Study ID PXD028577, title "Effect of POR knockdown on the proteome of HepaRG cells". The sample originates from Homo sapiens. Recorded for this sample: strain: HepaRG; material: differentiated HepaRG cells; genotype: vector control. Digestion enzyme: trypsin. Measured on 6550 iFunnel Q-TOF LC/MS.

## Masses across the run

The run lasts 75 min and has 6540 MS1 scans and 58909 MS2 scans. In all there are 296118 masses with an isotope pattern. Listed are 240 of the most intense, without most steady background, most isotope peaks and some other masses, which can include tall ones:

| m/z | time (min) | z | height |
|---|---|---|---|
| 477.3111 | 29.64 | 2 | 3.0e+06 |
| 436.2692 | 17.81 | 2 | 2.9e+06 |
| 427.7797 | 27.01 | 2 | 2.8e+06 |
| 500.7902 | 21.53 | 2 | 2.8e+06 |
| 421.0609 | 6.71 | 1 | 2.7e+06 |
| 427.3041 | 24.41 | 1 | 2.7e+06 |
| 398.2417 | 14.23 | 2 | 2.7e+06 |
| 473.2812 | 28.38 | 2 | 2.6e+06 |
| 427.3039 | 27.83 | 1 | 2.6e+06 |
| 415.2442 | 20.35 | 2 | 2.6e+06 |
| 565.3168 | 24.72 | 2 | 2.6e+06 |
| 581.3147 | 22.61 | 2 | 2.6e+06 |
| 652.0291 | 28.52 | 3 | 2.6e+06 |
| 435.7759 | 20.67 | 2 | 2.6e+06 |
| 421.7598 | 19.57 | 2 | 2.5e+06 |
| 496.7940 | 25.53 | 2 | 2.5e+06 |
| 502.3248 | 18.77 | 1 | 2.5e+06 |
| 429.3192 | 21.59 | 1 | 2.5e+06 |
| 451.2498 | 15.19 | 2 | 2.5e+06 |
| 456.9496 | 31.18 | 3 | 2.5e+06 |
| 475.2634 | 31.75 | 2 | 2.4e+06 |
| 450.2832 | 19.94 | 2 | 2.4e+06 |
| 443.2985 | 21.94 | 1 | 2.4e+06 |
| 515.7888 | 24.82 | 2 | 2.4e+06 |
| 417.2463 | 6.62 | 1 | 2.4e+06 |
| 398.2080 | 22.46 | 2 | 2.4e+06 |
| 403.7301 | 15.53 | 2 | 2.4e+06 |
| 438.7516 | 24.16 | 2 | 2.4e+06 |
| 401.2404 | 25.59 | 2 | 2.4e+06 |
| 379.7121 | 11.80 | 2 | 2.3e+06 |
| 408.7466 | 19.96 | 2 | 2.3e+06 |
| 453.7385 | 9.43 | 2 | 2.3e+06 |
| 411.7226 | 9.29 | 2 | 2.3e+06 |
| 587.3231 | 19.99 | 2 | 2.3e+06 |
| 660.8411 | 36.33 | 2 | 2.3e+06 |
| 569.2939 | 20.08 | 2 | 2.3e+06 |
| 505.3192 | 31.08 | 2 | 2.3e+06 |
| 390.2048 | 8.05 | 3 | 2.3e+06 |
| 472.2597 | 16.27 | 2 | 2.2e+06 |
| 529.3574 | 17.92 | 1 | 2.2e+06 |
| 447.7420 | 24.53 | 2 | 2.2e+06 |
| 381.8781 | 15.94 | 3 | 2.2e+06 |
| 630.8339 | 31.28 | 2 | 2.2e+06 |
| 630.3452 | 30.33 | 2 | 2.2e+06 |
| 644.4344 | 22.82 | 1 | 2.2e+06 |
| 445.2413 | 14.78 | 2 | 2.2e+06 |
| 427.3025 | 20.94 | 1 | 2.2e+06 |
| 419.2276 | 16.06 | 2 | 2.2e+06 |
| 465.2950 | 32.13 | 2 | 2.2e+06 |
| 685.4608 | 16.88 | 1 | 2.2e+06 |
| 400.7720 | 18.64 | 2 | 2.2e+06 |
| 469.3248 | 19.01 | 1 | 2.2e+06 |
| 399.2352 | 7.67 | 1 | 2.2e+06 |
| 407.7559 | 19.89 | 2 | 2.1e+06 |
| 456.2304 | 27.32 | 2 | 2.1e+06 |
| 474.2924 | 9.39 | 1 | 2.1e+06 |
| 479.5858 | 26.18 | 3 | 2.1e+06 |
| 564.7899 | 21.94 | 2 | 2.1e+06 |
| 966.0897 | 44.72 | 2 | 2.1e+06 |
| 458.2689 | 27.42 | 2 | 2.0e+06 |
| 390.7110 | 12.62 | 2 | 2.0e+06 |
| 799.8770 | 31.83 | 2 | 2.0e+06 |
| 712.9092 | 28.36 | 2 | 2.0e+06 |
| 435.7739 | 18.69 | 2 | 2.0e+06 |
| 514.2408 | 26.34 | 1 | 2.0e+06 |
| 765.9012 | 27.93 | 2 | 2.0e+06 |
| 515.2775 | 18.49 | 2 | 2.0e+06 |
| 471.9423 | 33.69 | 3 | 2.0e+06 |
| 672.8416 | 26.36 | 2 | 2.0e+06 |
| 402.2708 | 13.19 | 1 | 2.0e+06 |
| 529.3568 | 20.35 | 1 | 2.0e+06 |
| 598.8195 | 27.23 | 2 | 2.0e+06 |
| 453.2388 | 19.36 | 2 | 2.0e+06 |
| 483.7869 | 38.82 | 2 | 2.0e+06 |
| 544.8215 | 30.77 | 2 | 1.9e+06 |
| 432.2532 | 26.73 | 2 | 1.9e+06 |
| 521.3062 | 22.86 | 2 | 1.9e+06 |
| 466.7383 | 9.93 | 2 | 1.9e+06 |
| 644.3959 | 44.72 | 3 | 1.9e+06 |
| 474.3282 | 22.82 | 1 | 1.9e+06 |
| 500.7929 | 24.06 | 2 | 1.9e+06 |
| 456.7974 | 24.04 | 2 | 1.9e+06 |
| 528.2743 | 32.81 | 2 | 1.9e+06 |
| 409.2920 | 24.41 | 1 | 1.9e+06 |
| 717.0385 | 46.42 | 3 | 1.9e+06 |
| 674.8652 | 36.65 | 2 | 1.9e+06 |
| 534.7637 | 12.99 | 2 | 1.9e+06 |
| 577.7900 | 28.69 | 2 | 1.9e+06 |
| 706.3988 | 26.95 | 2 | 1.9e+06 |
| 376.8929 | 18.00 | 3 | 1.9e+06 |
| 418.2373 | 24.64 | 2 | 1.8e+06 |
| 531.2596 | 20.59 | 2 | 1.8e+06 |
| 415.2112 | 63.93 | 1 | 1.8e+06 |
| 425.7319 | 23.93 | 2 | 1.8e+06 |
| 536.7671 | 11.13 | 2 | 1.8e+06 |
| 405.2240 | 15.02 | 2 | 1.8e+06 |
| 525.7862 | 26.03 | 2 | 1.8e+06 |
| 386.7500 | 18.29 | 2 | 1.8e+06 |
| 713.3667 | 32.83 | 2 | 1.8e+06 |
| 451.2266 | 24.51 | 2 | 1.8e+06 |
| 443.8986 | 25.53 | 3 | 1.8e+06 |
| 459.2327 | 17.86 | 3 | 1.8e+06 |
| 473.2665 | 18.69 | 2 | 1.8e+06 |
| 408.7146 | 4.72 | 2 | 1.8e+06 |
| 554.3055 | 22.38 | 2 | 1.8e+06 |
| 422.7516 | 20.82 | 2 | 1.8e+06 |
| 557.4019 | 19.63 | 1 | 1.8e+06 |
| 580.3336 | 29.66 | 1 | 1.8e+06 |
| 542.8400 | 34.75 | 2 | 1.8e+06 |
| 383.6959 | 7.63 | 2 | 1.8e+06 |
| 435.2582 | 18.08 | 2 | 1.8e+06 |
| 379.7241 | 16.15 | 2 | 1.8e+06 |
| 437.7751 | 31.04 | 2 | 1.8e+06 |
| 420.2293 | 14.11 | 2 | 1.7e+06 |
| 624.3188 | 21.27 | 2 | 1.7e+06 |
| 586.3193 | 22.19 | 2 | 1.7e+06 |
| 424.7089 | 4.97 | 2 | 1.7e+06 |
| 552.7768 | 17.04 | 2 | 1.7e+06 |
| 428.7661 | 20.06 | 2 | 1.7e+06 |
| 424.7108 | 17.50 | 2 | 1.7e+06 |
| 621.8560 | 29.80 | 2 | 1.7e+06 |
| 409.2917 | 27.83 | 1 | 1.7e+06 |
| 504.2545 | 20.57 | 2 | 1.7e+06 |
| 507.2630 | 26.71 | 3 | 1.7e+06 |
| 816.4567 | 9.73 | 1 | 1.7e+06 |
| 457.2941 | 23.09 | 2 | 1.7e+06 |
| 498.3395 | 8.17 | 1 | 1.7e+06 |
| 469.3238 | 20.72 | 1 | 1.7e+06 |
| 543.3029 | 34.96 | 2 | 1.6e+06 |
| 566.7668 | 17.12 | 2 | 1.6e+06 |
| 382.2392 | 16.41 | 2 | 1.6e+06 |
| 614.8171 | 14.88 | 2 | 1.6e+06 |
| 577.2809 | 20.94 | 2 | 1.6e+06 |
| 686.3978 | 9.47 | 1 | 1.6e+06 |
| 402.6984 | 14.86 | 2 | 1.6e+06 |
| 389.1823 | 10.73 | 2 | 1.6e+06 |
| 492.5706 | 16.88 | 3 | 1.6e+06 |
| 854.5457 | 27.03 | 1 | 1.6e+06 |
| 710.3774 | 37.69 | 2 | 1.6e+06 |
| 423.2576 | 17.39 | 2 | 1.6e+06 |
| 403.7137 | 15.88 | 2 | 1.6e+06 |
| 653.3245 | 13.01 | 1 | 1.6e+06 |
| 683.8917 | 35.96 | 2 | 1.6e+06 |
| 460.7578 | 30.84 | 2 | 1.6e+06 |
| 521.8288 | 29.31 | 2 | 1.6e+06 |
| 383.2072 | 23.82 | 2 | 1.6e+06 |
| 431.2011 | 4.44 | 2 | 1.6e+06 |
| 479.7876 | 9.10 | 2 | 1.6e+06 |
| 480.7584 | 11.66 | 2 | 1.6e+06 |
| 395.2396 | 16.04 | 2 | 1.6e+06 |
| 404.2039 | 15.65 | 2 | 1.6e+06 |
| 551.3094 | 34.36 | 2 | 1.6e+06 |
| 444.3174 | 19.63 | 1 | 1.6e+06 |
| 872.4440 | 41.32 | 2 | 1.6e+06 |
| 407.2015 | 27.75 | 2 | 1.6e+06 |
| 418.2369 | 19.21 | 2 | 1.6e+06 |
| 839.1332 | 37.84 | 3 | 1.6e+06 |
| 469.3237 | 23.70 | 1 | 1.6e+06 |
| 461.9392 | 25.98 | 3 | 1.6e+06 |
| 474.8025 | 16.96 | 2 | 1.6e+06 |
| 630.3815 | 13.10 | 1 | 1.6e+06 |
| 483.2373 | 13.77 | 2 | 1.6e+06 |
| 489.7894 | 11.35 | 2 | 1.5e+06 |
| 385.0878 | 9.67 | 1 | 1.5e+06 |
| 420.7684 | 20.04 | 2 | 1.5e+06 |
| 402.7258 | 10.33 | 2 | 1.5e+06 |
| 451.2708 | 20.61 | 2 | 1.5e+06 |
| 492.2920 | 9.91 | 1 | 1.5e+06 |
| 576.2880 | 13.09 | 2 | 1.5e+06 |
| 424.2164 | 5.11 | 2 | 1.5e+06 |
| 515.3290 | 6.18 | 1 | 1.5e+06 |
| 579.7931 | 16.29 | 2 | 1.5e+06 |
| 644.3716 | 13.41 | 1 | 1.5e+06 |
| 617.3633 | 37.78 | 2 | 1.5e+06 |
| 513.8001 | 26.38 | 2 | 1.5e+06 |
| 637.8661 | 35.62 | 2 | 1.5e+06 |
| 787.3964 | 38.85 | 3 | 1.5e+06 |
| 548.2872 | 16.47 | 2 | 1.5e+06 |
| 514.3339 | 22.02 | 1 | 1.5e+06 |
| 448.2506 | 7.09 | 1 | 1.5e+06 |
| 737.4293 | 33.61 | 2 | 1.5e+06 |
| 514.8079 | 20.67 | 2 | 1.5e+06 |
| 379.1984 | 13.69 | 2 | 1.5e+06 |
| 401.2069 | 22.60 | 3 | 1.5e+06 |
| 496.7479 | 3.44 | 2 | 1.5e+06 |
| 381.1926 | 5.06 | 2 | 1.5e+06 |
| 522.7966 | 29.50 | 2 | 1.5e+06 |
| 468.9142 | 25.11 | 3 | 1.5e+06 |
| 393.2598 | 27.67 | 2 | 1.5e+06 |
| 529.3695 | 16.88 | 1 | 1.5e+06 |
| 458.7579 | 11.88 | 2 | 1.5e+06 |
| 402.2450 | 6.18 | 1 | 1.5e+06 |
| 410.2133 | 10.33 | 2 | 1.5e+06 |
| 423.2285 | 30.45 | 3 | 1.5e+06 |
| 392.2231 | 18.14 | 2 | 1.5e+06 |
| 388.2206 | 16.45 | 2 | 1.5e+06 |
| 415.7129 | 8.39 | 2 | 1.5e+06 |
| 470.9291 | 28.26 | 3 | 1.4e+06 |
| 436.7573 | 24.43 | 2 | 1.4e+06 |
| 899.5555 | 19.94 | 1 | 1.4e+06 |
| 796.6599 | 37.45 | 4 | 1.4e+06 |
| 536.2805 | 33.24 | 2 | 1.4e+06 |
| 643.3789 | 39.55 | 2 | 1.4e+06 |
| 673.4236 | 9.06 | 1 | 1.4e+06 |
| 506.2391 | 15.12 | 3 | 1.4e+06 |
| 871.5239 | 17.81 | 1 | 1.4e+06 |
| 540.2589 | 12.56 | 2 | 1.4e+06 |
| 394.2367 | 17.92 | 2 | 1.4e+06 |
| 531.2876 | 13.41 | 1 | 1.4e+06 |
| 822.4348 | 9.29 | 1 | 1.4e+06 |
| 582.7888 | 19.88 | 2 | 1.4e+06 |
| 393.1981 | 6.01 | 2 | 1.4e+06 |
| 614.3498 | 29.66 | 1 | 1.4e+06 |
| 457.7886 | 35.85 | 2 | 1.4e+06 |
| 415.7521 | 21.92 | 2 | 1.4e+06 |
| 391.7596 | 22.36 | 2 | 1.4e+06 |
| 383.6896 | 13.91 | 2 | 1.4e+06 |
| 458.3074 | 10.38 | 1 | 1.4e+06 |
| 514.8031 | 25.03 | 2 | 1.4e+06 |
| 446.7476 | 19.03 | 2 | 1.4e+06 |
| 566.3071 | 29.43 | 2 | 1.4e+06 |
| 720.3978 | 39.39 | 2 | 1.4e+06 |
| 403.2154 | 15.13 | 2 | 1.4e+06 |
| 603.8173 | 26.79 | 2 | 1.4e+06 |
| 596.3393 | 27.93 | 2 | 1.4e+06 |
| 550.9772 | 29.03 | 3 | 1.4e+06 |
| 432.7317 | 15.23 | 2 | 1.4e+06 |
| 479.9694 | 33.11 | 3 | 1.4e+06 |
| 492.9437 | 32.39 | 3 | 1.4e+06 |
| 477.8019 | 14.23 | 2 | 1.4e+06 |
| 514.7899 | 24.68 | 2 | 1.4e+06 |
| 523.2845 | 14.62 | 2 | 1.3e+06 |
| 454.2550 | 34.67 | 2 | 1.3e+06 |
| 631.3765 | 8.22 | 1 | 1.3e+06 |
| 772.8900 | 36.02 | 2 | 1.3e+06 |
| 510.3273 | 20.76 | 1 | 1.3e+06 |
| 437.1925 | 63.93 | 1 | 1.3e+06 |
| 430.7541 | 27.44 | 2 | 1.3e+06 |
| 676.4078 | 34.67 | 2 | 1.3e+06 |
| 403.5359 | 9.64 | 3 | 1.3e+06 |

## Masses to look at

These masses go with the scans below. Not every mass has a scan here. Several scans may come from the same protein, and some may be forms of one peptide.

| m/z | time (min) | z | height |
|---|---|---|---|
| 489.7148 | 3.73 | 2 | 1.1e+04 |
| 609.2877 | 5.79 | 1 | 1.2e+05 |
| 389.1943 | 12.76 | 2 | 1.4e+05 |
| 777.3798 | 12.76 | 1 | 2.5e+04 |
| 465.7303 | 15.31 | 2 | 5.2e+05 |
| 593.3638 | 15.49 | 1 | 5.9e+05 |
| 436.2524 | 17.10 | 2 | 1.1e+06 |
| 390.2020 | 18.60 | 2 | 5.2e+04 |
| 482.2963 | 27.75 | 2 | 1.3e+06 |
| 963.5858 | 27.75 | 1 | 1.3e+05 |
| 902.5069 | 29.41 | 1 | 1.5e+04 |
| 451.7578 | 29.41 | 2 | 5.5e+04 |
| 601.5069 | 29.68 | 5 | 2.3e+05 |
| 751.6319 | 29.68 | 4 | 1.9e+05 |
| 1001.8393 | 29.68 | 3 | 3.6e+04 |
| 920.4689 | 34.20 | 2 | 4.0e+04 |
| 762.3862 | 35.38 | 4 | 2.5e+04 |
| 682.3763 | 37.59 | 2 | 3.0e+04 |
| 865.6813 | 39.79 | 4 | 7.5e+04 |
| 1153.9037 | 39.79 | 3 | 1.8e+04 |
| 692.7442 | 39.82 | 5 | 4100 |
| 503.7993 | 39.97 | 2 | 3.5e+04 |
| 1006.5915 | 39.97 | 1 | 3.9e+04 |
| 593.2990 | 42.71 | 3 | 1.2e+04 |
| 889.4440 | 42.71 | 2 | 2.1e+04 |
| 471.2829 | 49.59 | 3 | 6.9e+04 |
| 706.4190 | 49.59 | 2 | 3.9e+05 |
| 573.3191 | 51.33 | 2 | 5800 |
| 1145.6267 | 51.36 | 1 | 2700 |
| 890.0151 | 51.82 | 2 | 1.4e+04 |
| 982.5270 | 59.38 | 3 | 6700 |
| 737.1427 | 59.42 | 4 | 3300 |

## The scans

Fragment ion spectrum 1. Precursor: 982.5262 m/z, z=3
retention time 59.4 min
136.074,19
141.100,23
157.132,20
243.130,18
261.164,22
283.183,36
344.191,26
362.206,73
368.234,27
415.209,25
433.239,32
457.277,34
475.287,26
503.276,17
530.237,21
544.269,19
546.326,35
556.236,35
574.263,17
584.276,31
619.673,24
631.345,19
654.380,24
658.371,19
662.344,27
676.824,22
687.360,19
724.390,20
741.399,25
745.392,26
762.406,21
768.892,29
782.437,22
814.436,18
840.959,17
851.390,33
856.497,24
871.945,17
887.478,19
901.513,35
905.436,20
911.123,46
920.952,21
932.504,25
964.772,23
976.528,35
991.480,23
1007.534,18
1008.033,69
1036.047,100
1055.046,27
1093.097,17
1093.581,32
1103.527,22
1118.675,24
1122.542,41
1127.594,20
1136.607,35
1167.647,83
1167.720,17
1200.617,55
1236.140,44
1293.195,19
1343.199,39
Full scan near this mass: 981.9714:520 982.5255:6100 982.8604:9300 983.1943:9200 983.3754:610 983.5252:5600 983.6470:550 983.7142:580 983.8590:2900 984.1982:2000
Peak assignments: b2+ 261.16, b3-H2O+ 344.19, b3+ 362.21, int(FTLA) 433.24, b4-H2O+ 457.28, b4+ 475.29, b5+ 546.33, y6+ 654.38, b7+ 762.41, y16++ 840.96, b9+ 932.50, parent-H2O+++ 976.53, y19++ 1007.53, y20++ 1036.05, y22-NH3++ 1127.59, b11+ 1136.61, y11+ 1167.65, y23++ 1200.62, y24++ 1236.14, y26++ 1343.20
Ranked matches:
1. LFTLAESLGGFESLAELPAIMTHASVLK (strong)

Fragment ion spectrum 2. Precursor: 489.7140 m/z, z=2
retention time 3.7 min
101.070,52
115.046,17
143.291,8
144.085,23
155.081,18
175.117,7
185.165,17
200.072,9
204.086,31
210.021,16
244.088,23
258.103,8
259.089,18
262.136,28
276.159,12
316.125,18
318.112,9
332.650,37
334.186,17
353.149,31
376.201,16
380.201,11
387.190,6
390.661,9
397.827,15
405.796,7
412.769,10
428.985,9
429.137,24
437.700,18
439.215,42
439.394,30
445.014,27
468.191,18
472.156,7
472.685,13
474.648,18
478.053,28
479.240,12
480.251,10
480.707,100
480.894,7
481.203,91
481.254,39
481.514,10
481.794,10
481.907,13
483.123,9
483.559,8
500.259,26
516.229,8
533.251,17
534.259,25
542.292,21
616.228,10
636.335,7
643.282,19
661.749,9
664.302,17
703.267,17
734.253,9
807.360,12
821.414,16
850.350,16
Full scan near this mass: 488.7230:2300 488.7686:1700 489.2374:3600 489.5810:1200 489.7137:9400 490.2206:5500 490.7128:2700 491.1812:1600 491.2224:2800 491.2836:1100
Peak assignments: a1+ 101.07, y2+ 276.16, int(ADM) 318.11, y5++ 332.65, y3-H2O+ 387.19, b4-NH3+ 429.14, parent-H2O++ 480.71, parent-NH3++ 481.20, y4-NH3+ 516.23, y4+ 533.25, y5+ 664.30, b6+ 703.27, y7+ 850.35
Ranked matches:
1. QADMQEEK (strong)

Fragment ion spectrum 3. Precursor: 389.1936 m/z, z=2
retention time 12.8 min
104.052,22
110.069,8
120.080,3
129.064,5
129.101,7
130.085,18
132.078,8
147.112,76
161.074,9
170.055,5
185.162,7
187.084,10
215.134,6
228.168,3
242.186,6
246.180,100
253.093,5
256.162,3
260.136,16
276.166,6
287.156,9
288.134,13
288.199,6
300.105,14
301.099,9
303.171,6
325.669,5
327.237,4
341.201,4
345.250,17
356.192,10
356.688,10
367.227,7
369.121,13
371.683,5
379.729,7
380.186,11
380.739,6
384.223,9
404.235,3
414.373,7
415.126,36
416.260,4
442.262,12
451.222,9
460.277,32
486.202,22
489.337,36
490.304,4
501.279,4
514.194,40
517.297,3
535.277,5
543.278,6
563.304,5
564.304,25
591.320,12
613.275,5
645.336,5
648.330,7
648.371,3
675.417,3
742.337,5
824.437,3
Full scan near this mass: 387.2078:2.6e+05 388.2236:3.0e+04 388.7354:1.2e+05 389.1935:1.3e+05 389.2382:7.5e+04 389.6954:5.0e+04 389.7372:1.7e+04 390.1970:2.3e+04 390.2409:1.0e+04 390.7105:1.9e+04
Peak assignments: Imm-M 104.05, y1-H2O+ 129.10, y1-NH3+ 130.09, y1+ 147.11, y2+ 246.18, y5-H2O++ 287.16, b3-H2O+ 300.11, y3-H2O+ 327.24, y3+ 345.25, parent-H2O++ 380.19, b4-H2O+ 415.13, y4-H2O+ 442.26, y4+ 460.28, b5-H2O+ 514.19, y5+ 591.32, y6+ 648.33
Ranked matches:
1. EGMDVVK (very strong)

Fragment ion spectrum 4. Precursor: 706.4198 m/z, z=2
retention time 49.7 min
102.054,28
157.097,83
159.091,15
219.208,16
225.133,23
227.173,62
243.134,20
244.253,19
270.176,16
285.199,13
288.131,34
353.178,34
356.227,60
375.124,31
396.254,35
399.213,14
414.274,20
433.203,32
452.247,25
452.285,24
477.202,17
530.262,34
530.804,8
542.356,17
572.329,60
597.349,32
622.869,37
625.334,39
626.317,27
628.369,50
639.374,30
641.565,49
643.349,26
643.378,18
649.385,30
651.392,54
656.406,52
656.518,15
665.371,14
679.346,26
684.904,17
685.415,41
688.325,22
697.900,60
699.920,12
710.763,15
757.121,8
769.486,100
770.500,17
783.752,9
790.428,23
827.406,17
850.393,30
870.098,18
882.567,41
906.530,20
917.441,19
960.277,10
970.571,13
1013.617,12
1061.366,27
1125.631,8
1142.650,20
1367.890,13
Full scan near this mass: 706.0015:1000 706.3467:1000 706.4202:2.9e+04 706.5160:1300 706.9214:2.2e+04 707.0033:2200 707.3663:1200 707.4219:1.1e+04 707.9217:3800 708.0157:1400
Peak assignments: Imm-E 102.05, b1+ 157.10, int(LNK) 356.23, y4+ 414.27, b4+ 530.26, y5+ 542.36, b5-H2O+ 625.33, y11++ 628.37, y6-NH3+ 639.37, b5+ 643.35, y6+ 656.41, parent-NH3++ 697.90, y7+ 769.49, y8+ 882.57, y9+ 1013.62, y10-NH3+ 1125.63, y10+ 1142.65
Ranked matches:
1. (+43.01)-LLEMILNKPGLK (moderate)

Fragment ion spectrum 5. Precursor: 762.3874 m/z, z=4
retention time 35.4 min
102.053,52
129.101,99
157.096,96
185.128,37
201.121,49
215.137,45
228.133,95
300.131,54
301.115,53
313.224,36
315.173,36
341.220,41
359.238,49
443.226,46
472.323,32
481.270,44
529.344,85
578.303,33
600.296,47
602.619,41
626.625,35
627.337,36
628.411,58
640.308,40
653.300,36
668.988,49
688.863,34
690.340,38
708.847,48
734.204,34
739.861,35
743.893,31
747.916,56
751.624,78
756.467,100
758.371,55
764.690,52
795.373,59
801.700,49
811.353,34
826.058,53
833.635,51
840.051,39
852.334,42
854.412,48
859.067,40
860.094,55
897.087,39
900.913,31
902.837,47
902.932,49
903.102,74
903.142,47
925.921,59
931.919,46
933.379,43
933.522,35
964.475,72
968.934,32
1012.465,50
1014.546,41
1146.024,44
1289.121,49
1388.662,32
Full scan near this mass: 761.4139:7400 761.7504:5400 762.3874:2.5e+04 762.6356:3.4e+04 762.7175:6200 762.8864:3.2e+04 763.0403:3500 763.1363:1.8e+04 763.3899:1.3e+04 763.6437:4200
Peak assignments: Imm-E 102.05, a1+ 129.10, b1+ 157.10, b2+ 228.13, a3+ 313.22, b3+ 341.22, y3+ 359.24, y4+ 472.32, y5+ 529.34, y6+ 628.41, b17+++ 640.31, y7+ 756.47, b22+++ 840.05, b23+++ 859.07, b16++ 902.93, y9+ 1014.55, b20++ 1146.02, y23++ 1289.12, y12-NH3+ 1388.66
Ranked matches:
1. (+43.01)-LAIEAGFHHIDSAHVYNNEEQVGLAIR (weak)

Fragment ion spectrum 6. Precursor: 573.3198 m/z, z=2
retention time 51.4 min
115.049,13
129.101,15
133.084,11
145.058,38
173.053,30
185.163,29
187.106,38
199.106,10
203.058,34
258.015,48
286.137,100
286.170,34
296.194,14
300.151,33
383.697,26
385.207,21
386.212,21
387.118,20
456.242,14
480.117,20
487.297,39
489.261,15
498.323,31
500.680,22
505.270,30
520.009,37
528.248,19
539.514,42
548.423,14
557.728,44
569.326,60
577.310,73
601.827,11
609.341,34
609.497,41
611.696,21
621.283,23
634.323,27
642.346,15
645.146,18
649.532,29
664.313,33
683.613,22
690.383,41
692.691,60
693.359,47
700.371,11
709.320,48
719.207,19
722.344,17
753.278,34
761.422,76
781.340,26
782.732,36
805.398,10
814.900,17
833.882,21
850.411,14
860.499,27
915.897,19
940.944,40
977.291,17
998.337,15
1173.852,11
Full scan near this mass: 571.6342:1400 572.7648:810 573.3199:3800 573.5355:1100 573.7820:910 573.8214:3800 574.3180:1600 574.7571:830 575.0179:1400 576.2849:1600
Peak assignments: a1+ 145.06, b1+ 173.05, b2+ 286.14, b3+ 385.21, b4+ 456.24, y9++ 487.30, b5+ 569.33, y5+ 577.31, y6+ 690.38, b6+ 700.37, y7+ 761.42, y8+ 860.50
Ranked matches:
1. (+43.01)-ELVALMSAIR (strong)

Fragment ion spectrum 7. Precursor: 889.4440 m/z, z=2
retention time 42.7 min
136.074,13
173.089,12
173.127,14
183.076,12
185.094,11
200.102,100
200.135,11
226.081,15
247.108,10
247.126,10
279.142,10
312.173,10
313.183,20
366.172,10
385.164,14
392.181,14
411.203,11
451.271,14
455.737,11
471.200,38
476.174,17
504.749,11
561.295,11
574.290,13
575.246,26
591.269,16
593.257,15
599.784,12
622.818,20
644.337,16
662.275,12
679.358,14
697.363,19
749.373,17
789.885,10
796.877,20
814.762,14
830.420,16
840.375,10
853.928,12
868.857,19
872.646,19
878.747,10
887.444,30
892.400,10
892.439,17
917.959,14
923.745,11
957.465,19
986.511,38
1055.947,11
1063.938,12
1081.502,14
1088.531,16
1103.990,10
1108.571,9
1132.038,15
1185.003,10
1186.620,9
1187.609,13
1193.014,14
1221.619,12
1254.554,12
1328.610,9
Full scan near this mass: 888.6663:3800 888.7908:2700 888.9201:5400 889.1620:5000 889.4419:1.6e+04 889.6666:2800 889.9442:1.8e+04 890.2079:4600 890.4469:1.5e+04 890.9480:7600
Peak assignments: Imm-Y 136.07, b2-NH3+ 183.08, b2+ 200.10, y2+ 247.11, b3+ 313.18, y4+ 471.20, b5+ 591.27, y6-H2O+ 679.36, y6+ 697.36, y13++ 789.89, y14++ 853.93, b9+ 1081.50, y9+ 1088.53, y10+ 1187.61
Ranked matches:
1. AQLDYVDLYLIHSPM (very strong)

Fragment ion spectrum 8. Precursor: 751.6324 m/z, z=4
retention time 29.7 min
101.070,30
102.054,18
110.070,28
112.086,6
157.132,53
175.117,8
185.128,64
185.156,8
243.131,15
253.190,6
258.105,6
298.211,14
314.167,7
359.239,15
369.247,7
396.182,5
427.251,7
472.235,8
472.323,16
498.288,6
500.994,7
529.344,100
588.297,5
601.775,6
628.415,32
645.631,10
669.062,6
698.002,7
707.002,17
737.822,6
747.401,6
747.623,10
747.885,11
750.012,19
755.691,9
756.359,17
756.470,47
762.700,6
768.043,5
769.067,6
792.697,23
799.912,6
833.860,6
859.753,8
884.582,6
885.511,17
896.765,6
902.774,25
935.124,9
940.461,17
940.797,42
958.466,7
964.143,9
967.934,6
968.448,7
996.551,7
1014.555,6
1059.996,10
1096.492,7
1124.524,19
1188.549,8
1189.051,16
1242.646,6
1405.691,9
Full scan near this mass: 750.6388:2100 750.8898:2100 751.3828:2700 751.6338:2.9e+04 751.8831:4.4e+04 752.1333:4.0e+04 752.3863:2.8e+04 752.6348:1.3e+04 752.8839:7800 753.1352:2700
Peak assignments: Imm-Q 101.07, Imm-E 102.05, Imm-H 110.07, Imm-R-NH3 112.09, a2+ 157.13, y1+ 175.12, b2+ 185.13, int(IE) 243.13, int(EQ) 258.11, b3+ 298.21, y3+ 359.24, b4+ 427.25, y4+ 472.32, b5+ 498.29, y5+ 529.34, y6+ 628.42, b19+++ 707.00, b20+++ 750.01, y7+ 756.47, y20+++ 768.04, b21+++ 792.70, b15++ 799.91, y23+++ 859.75, y8+ 885.51, y24+++ 902.77, y25+++ 940.46, y25+++ isotope 940.80, y26+++ 964.14, y9-H2O+ 996.55, y9+ 1014.56, b19++ 1060.00, b20++ 1124.52, b21++ 1188.55, b21++ isotope 1189.05, y11+ 1242.65, y12+ 1405.69
Ranked matches:
1. LAIEAGFHHIDSAHVYNNEEQVGLAIR (very strong)

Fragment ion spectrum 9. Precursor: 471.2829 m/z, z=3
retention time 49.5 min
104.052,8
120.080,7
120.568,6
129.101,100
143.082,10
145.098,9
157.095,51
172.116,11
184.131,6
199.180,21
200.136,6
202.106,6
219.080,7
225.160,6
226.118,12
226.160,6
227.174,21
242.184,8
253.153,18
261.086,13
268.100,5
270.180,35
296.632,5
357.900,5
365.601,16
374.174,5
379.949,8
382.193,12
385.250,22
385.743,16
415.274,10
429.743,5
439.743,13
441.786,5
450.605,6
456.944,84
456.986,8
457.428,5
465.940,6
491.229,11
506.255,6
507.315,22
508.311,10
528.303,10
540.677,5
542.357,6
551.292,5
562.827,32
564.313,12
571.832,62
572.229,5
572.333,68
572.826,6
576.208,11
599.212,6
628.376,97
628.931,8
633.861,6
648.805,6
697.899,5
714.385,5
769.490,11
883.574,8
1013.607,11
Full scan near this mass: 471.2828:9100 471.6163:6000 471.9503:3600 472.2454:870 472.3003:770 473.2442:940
Peak assignments: Imm-M 104.05, a1+ 129.10, b1+ 157.10, int(IL-CO) 199.18, int(IL) 227.17, a2+ 242.18, b2+ 270.18, int(LEM) 374.17, y7++ 385.25, y8++ 441.79, y9++ 507.32, y5+ 542.36, y10-H2O++ 562.83, y10++ 571.83, y10++ isotope 572.33, y11++ 628.38, y7+ 769.49, y9+ 1013.61
Ranked matches:
1. (+43.01)-LLEMILNKPGLK (moderate)

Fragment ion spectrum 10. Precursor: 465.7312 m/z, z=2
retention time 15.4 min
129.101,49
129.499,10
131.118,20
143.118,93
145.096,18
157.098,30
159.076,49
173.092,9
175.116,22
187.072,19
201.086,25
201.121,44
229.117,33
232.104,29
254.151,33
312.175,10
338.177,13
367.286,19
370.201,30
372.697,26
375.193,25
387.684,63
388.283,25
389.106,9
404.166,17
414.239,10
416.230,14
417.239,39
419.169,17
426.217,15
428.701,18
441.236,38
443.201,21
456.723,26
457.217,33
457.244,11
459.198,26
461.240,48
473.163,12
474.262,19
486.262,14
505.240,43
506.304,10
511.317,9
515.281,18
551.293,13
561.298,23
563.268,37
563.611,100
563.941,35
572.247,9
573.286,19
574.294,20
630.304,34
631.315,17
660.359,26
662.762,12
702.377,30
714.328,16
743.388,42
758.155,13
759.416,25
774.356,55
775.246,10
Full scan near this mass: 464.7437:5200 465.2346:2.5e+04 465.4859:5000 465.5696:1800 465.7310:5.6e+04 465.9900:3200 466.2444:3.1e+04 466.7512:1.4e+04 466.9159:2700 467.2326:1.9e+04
Peak assignments: a2+ 129.10, b2+ 157.10, y1+ 175.12, y2+ 312.18, y6++ 387.68, y3+ 426.22, y7-NH3++ 428.70, parent-H2O++ 456.72, parent-NH3++ 457.22, b5+ 505.24, y4+ 573.29, y6+ 774.36
Ranked matches:
1. GVSNFNHR (strong)

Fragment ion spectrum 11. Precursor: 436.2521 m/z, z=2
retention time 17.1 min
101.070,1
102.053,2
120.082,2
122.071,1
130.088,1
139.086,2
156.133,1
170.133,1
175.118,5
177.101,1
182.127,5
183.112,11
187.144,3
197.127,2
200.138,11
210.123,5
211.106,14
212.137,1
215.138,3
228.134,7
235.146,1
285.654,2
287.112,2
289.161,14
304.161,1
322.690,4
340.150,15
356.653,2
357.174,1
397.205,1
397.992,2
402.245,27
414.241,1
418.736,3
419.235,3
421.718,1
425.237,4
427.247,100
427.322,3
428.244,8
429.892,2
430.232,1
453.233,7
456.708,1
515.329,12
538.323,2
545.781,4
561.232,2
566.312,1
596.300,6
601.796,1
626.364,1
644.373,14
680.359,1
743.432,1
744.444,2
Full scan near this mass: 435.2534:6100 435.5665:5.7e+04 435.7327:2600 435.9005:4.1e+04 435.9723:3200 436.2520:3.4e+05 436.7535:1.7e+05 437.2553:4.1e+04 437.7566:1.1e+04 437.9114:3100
Peak assignments: no ion series assigned
Ranked matches: unassigned

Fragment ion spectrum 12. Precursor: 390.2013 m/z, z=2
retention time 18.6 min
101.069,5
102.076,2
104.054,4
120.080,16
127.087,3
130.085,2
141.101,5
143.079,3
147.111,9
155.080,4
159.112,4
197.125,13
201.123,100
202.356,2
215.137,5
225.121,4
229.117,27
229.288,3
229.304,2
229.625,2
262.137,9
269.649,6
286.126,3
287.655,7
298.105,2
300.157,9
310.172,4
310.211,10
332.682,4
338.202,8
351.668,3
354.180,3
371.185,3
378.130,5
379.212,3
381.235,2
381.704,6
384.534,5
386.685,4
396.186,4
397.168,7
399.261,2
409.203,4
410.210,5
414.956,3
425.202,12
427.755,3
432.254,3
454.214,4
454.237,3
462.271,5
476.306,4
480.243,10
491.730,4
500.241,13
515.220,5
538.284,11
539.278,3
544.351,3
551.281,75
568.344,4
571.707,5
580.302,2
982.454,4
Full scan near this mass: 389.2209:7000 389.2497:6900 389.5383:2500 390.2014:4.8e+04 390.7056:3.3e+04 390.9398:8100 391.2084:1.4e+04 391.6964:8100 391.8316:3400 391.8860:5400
Peak assignments: Imm-F 120.08, y1-NH3+ 130.09, int(AA) 143.08, y1+ 147.11, a2+ 201.12, b2+ 229.12, y2+ 262.14, b3+ 300.16, y6++ 332.68, b4+ 371.19, y3+ 409.20, y4+ 480.24, b5-H2O+ 500.24, y5+ 551.28
Ranked matches:
1. DLAAFDK (very strong)

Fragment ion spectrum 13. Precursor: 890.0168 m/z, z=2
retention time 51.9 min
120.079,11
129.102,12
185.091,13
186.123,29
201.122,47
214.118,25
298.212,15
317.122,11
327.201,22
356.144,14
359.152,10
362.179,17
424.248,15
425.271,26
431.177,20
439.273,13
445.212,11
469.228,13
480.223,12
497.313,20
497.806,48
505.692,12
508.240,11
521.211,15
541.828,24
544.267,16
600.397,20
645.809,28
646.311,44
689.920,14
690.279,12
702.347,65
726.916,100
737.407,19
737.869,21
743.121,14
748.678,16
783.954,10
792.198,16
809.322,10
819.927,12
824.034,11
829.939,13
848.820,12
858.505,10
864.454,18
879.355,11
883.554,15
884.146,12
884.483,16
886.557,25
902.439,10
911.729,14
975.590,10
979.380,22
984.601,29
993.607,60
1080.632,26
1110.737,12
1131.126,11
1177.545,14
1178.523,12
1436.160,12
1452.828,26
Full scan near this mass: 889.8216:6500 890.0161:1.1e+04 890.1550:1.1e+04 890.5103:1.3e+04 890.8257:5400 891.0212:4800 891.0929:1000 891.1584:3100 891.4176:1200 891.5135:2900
Peak assignments: y1-H2O+ 129.10, a2+ 186.12, b2+ 214.12, int(ILA) 298.21, b3+ 327.20, int(PEE) 356.14, b4+ 424.25, int(LTPL) 425.27, int(LPEE) 469.23, y13++ 726.92, y8+ 883.55, y9+ 984.60, y13+ 1452.83
Ranked matches:
1. (+43.01)-GLLPEELTPLILATQK (weak)

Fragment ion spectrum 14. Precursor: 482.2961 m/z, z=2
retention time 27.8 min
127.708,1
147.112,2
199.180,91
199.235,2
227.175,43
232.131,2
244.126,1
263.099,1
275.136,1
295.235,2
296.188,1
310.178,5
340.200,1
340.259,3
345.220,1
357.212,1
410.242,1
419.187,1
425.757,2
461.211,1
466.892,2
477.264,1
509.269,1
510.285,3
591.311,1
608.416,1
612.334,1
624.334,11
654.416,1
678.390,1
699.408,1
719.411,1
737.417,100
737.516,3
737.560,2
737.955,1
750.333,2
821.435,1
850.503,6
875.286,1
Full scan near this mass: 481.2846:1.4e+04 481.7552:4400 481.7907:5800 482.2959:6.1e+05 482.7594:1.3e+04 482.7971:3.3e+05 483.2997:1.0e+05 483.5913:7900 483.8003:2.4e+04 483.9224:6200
Peak assignments: y1+ 147.11, a2+ 199.18, b2+ 227.18, y2+ 310.18, b3+ 340.26, y7++ 425.76, y4+ 510.29, y5+ 624.33, b6+ 654.42, y6-H2O+ 719.41, y6+ 737.42, y7+ 850.50
Ranked matches:
1. LIINSLYK (very strong)

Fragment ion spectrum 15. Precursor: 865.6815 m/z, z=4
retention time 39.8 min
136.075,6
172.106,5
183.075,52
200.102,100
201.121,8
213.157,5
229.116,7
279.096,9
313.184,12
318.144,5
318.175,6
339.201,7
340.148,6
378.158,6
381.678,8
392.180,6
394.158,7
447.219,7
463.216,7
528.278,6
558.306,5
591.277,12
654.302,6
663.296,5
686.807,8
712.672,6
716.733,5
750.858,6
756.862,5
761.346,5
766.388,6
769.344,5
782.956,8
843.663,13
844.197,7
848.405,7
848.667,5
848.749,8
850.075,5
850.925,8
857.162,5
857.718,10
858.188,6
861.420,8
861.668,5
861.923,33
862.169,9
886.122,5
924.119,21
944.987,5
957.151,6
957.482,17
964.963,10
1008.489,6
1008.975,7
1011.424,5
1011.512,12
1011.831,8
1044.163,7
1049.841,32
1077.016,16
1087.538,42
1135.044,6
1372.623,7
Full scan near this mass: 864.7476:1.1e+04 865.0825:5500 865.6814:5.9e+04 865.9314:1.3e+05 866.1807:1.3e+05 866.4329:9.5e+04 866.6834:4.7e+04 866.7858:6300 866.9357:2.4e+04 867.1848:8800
Compared with scan 7, this peptide measures about 1681.82 Da heavier. The peaks in common include scan 7's b2+, b3+ and b5+.
Peak assignments: Imm-Y 136.08, a2+ 172.11, b2-NH3+ 183.08, b2+ 200.10, int(LD) 229.12, int(DY) 279.10, b3+ 313.18, y3+ 318.18, int(LDY) 392.18, y4+ 447.22, b5+ 591.28, y6+ 663.30, y13++ 686.81, y14++ 750.86, b13++ 766.39, y16++ 850.93, parent-NH3++++ 861.42, parent-NH3++++ isotope 861.67, y25+++ 924.12, y26+++ 957.15, y26+++ isotope 957.48, y18++ 964.96, y19++ 1008.49, y27+++ 1011.51, y28+++ 1049.84, y20++ 1077.02, y29+++ 1087.54, y13+ 1372.62
Ranked matches:
1. AQLDYVDLYLIHSPMSLKPGEELSPTDENGK (strong)

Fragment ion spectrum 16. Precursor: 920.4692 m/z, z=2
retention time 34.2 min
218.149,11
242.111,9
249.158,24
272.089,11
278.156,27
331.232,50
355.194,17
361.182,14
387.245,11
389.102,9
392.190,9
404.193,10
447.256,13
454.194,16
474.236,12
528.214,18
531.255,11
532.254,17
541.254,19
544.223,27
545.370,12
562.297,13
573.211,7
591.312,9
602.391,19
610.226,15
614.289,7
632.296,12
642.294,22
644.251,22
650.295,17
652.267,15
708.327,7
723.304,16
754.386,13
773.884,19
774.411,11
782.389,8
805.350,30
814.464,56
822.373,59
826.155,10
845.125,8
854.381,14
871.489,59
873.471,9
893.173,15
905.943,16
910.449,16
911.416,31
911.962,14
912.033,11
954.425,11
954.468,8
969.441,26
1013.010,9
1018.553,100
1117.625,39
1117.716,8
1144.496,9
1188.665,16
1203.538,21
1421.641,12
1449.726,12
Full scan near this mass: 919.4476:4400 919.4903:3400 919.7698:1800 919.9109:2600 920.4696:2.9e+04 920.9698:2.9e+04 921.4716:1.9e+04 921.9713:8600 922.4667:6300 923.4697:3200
Peak assignments: y2+ 218.15, a2+ 249.16, y3+ 331.23, b4-H2O+ 474.24, y5+ 545.37, y6+ 602.39, b5+ 652.27, b6+ 723.30, y15-NH3++ 773.88, y15++ 782.39, b7-NH3+ 805.35, y8+ 814.46, b7+ 822.37, y9+ 871.49, parent-NH3++ 911.96, b8+ 969.44, y10+ 1018.55, y11+ 1117.63, y12+ 1188.67, y14+ 1449.73
Ranked matches:
1. LYNTC(+57.02)AVFGPDGTLLAK (very strong)

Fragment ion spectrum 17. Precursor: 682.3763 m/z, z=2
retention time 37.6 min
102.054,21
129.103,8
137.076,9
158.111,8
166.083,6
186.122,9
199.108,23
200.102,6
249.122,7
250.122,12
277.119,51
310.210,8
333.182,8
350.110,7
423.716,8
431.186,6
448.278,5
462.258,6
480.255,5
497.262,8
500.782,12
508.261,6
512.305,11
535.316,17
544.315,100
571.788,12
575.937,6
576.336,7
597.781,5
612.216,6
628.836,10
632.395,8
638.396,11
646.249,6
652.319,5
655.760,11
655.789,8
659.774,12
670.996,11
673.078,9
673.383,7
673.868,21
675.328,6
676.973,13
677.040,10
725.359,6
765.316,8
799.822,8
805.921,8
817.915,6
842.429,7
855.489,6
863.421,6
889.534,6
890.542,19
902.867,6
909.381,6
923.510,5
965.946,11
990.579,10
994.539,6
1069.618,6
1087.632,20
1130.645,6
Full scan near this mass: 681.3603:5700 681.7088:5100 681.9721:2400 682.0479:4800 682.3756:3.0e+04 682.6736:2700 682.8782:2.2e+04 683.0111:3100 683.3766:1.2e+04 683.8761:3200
Peak assignments: Imm-E 102.05, y1-H2O+ 129.10, a2+ 249.12, b2+ 277.12, y4+ 448.28, int(PTSIL) 512.31, y10-H2O++ 535.32, y10++ 544.32, y5+ 576.34, parent-H2O++ 673.38, parent-NH3++ 673.87, b6+ 675.33, y8+ 889.53, y9+ 990.58, y10-H2O+ 1069.62, y10+ 1087.63
Ranked matches:
1. FEPTSILQTLSK (very strong)

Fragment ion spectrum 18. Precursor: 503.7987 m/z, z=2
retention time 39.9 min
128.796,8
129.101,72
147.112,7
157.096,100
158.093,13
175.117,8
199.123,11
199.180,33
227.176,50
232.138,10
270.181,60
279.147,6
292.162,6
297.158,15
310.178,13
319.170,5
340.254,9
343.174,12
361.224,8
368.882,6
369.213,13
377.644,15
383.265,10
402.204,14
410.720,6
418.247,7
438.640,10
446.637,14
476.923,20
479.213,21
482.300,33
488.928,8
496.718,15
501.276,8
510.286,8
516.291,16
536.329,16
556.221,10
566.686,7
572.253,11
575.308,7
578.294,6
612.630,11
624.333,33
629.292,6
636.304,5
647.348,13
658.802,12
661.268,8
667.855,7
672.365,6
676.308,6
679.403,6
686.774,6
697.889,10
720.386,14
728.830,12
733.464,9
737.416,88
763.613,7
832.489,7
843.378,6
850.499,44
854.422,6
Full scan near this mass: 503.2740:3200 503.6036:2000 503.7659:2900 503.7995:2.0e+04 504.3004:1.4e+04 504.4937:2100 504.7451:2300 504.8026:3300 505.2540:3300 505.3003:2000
Compared with scan 14, the neutral mass is about 43.01 Da heavier. The peaks in common include scan 14's y1+, y2+, y4+, y5+, y6+ and y7+. Moved by the same mass: that scan's b2+ to 270.18, b3+ to 383.27.
Peak assignments: a1+ 129.10, y1+ 147.11, b1+ 157.10, int(II-CO) 199.18, int(II) 227.18, b2+ 270.18, y2+ 310.18, y6++ 369.21, b3+ 383.27, y4+ 510.29, y5+ 624.33, b6-H2O+ 679.40, y6-NH3+ 720.39, y6+ 737.42, y7-H2O+ 832.49, y7+ 850.50
Ranked matches:
1. (+43.01)-LIINSLYK (strong)

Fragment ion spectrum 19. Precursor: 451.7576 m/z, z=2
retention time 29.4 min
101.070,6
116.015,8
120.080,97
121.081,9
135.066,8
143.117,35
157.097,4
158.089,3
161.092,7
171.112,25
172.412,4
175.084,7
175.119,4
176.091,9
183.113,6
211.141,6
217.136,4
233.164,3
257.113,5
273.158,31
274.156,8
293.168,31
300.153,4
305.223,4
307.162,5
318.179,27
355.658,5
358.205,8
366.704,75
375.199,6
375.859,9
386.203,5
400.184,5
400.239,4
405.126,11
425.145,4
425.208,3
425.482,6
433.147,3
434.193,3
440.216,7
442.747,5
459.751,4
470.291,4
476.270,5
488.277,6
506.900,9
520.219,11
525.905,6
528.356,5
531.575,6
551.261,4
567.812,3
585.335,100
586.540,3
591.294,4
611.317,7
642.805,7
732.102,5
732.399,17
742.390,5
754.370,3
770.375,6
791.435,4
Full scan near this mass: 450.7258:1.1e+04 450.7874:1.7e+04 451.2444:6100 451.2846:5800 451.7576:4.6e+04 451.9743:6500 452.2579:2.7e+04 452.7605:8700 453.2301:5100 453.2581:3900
Peak assignments: Imm-F 120.08, a2+ 143.12, b2+ 171.11, y1+ 175.12, int(PL) 211.14, y5++ 293.17, b3+ 318.18, y6++ 366.70, y3+ 375.20, parent-H2O++ 442.75, y4+ 488.28, y5+ 585.34, y6+ 732.40
Ranked matches:
1. GIFPLAER (very strong)

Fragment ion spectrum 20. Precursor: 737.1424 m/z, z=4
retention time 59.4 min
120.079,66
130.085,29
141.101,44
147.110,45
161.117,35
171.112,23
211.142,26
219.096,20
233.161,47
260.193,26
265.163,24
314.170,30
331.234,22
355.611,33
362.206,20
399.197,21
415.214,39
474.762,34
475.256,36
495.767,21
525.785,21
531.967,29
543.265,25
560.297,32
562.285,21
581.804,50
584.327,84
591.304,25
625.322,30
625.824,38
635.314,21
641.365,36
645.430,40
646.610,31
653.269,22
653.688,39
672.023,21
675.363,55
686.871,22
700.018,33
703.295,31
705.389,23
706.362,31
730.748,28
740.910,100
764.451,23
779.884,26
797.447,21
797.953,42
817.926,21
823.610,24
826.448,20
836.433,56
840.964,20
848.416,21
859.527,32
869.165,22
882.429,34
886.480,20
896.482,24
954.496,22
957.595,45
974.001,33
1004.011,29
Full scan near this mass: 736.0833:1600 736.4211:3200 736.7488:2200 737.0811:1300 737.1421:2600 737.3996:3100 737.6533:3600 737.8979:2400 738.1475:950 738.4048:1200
Peak assignments: Imm-F 120.08, y1-NH3+ 130.09, y1+ 147.11, a2+ 233.16, y2+ 260.19, int(LAE) 314.17, b3+ 362.21, int(TLAE) 415.21, y15+++ 531.97, y11++ 584.33, y19+++ 672.02, b6+ 675.36, y13++ 705.39, y14++ 740.91, y15++ 797.45, y16++ 840.96, y8+ 886.48, y17-H2O++ 896.48
Ranked matches:
1. LFTLAESLGGFESLAELPAIMTHASVLK (strong)

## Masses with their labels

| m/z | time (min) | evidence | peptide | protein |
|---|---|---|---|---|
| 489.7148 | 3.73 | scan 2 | QADMQEEK | NPEPPS |
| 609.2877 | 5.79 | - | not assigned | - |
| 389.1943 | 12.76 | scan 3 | EGMDVVK | PPIF |
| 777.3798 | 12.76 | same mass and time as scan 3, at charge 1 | EGMDVVK | PPIF |
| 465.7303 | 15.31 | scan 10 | GVSNFNHR | AKR1C2 |
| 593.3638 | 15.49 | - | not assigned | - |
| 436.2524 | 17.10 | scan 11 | not assigned | - |
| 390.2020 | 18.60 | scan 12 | DLAAFDK | LTA4H |
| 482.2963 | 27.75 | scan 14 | LIINSLYK | HSP90B1 |
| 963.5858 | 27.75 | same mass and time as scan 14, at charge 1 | LIINSLYK | HSP90B1 |
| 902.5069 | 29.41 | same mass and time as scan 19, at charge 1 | GIFPLAER | CYP2C9 |
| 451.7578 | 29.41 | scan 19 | GIFPLAER | CYP2C9 |
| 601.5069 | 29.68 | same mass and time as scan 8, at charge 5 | LAIEAGFHHIDSAHVYNNEEQVGLAIR | AKR1C2 |
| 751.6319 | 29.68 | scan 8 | LAIEAGFHHIDSAHVYNNEEQVGLAIR | AKR1C2 |
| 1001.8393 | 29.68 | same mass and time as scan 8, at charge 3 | LAIEAGFHHIDSAHVYNNEEQVGLAIR | AKR1C2 |
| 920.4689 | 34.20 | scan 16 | LYNTC(+57.02)AVFGPDGTLLAK | NIT2 |
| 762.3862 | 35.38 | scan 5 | (+43.01)-LAIEAGFHHIDSAHVYNNEEQVGLAIR (only a guess) | AKR1C2, if the peptide is right |
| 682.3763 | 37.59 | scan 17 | FEPTSILQTLSK | ACSM3 |
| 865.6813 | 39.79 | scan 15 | AQLDYVDLYLIHSPMSLKPGEELSPTDENGK | AKR1C3 |
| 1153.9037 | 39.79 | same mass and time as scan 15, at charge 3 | AQLDYVDLYLIHSPMSLKPGEELSPTDENGK | AKR1C3 |
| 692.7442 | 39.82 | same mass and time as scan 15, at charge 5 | AQLDYVDLYLIHSPMSLKPGEELSPTDENGK | AKR1C3 |
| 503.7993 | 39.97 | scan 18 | (+43.01)-LIINSLYK | HSP90B1 |
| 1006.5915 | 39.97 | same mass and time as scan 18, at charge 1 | (+43.01)-LIINSLYK | HSP90B1 |
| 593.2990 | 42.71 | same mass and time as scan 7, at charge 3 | AQLDYVDLYLIHSPM | AKR1C3 |
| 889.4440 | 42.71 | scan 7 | AQLDYVDLYLIHSPM | AKR1C3 |
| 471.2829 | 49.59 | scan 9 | (+43.01)-LLEMILNKPGLK (uncertain) | AKR1C2, if the peptide is right |
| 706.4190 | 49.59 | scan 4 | (+43.01)-LLEMILNKPGLK (uncertain) | AKR1C2, if the peptide is right |
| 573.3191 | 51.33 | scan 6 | (+43.01)-ELVALMSAIR | LTA4H |
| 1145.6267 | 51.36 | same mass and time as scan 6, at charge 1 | (+43.01)-ELVALMSAIR | LTA4H |
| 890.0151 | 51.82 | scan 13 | (+43.01)-GLLPEELTPLILATQK (only a guess) | ETFA, if the peptide is right |
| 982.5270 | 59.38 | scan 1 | LFTLAESLGGFESLAELPAIMTHASVLK | CTH |
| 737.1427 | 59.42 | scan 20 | LFTLAESLGGFESLAELPAIMTHASVLK | CTH |

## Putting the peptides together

- Scans 6 and 12: 2 peptides of Leukotriene A-4 hydrolase (LTA4H, P09960). These scans cover residues 166-175 and 574-580 of its 611 residues.
- Scans 7 and 15: 2 peptides of Aldo-keto reductase family 1 member C3 (AKR1C3, P42330). These scans cover residues 106-136 of its 323 residues.
- Scans 8 and 10: 2 peptides of Aldo-keto reductase family 1 member C2 (AKR1C2, P52895). These scans cover residues 40-66 and 164-171 of its 323 residues. Scans 4, 5 and 9 may belong here too.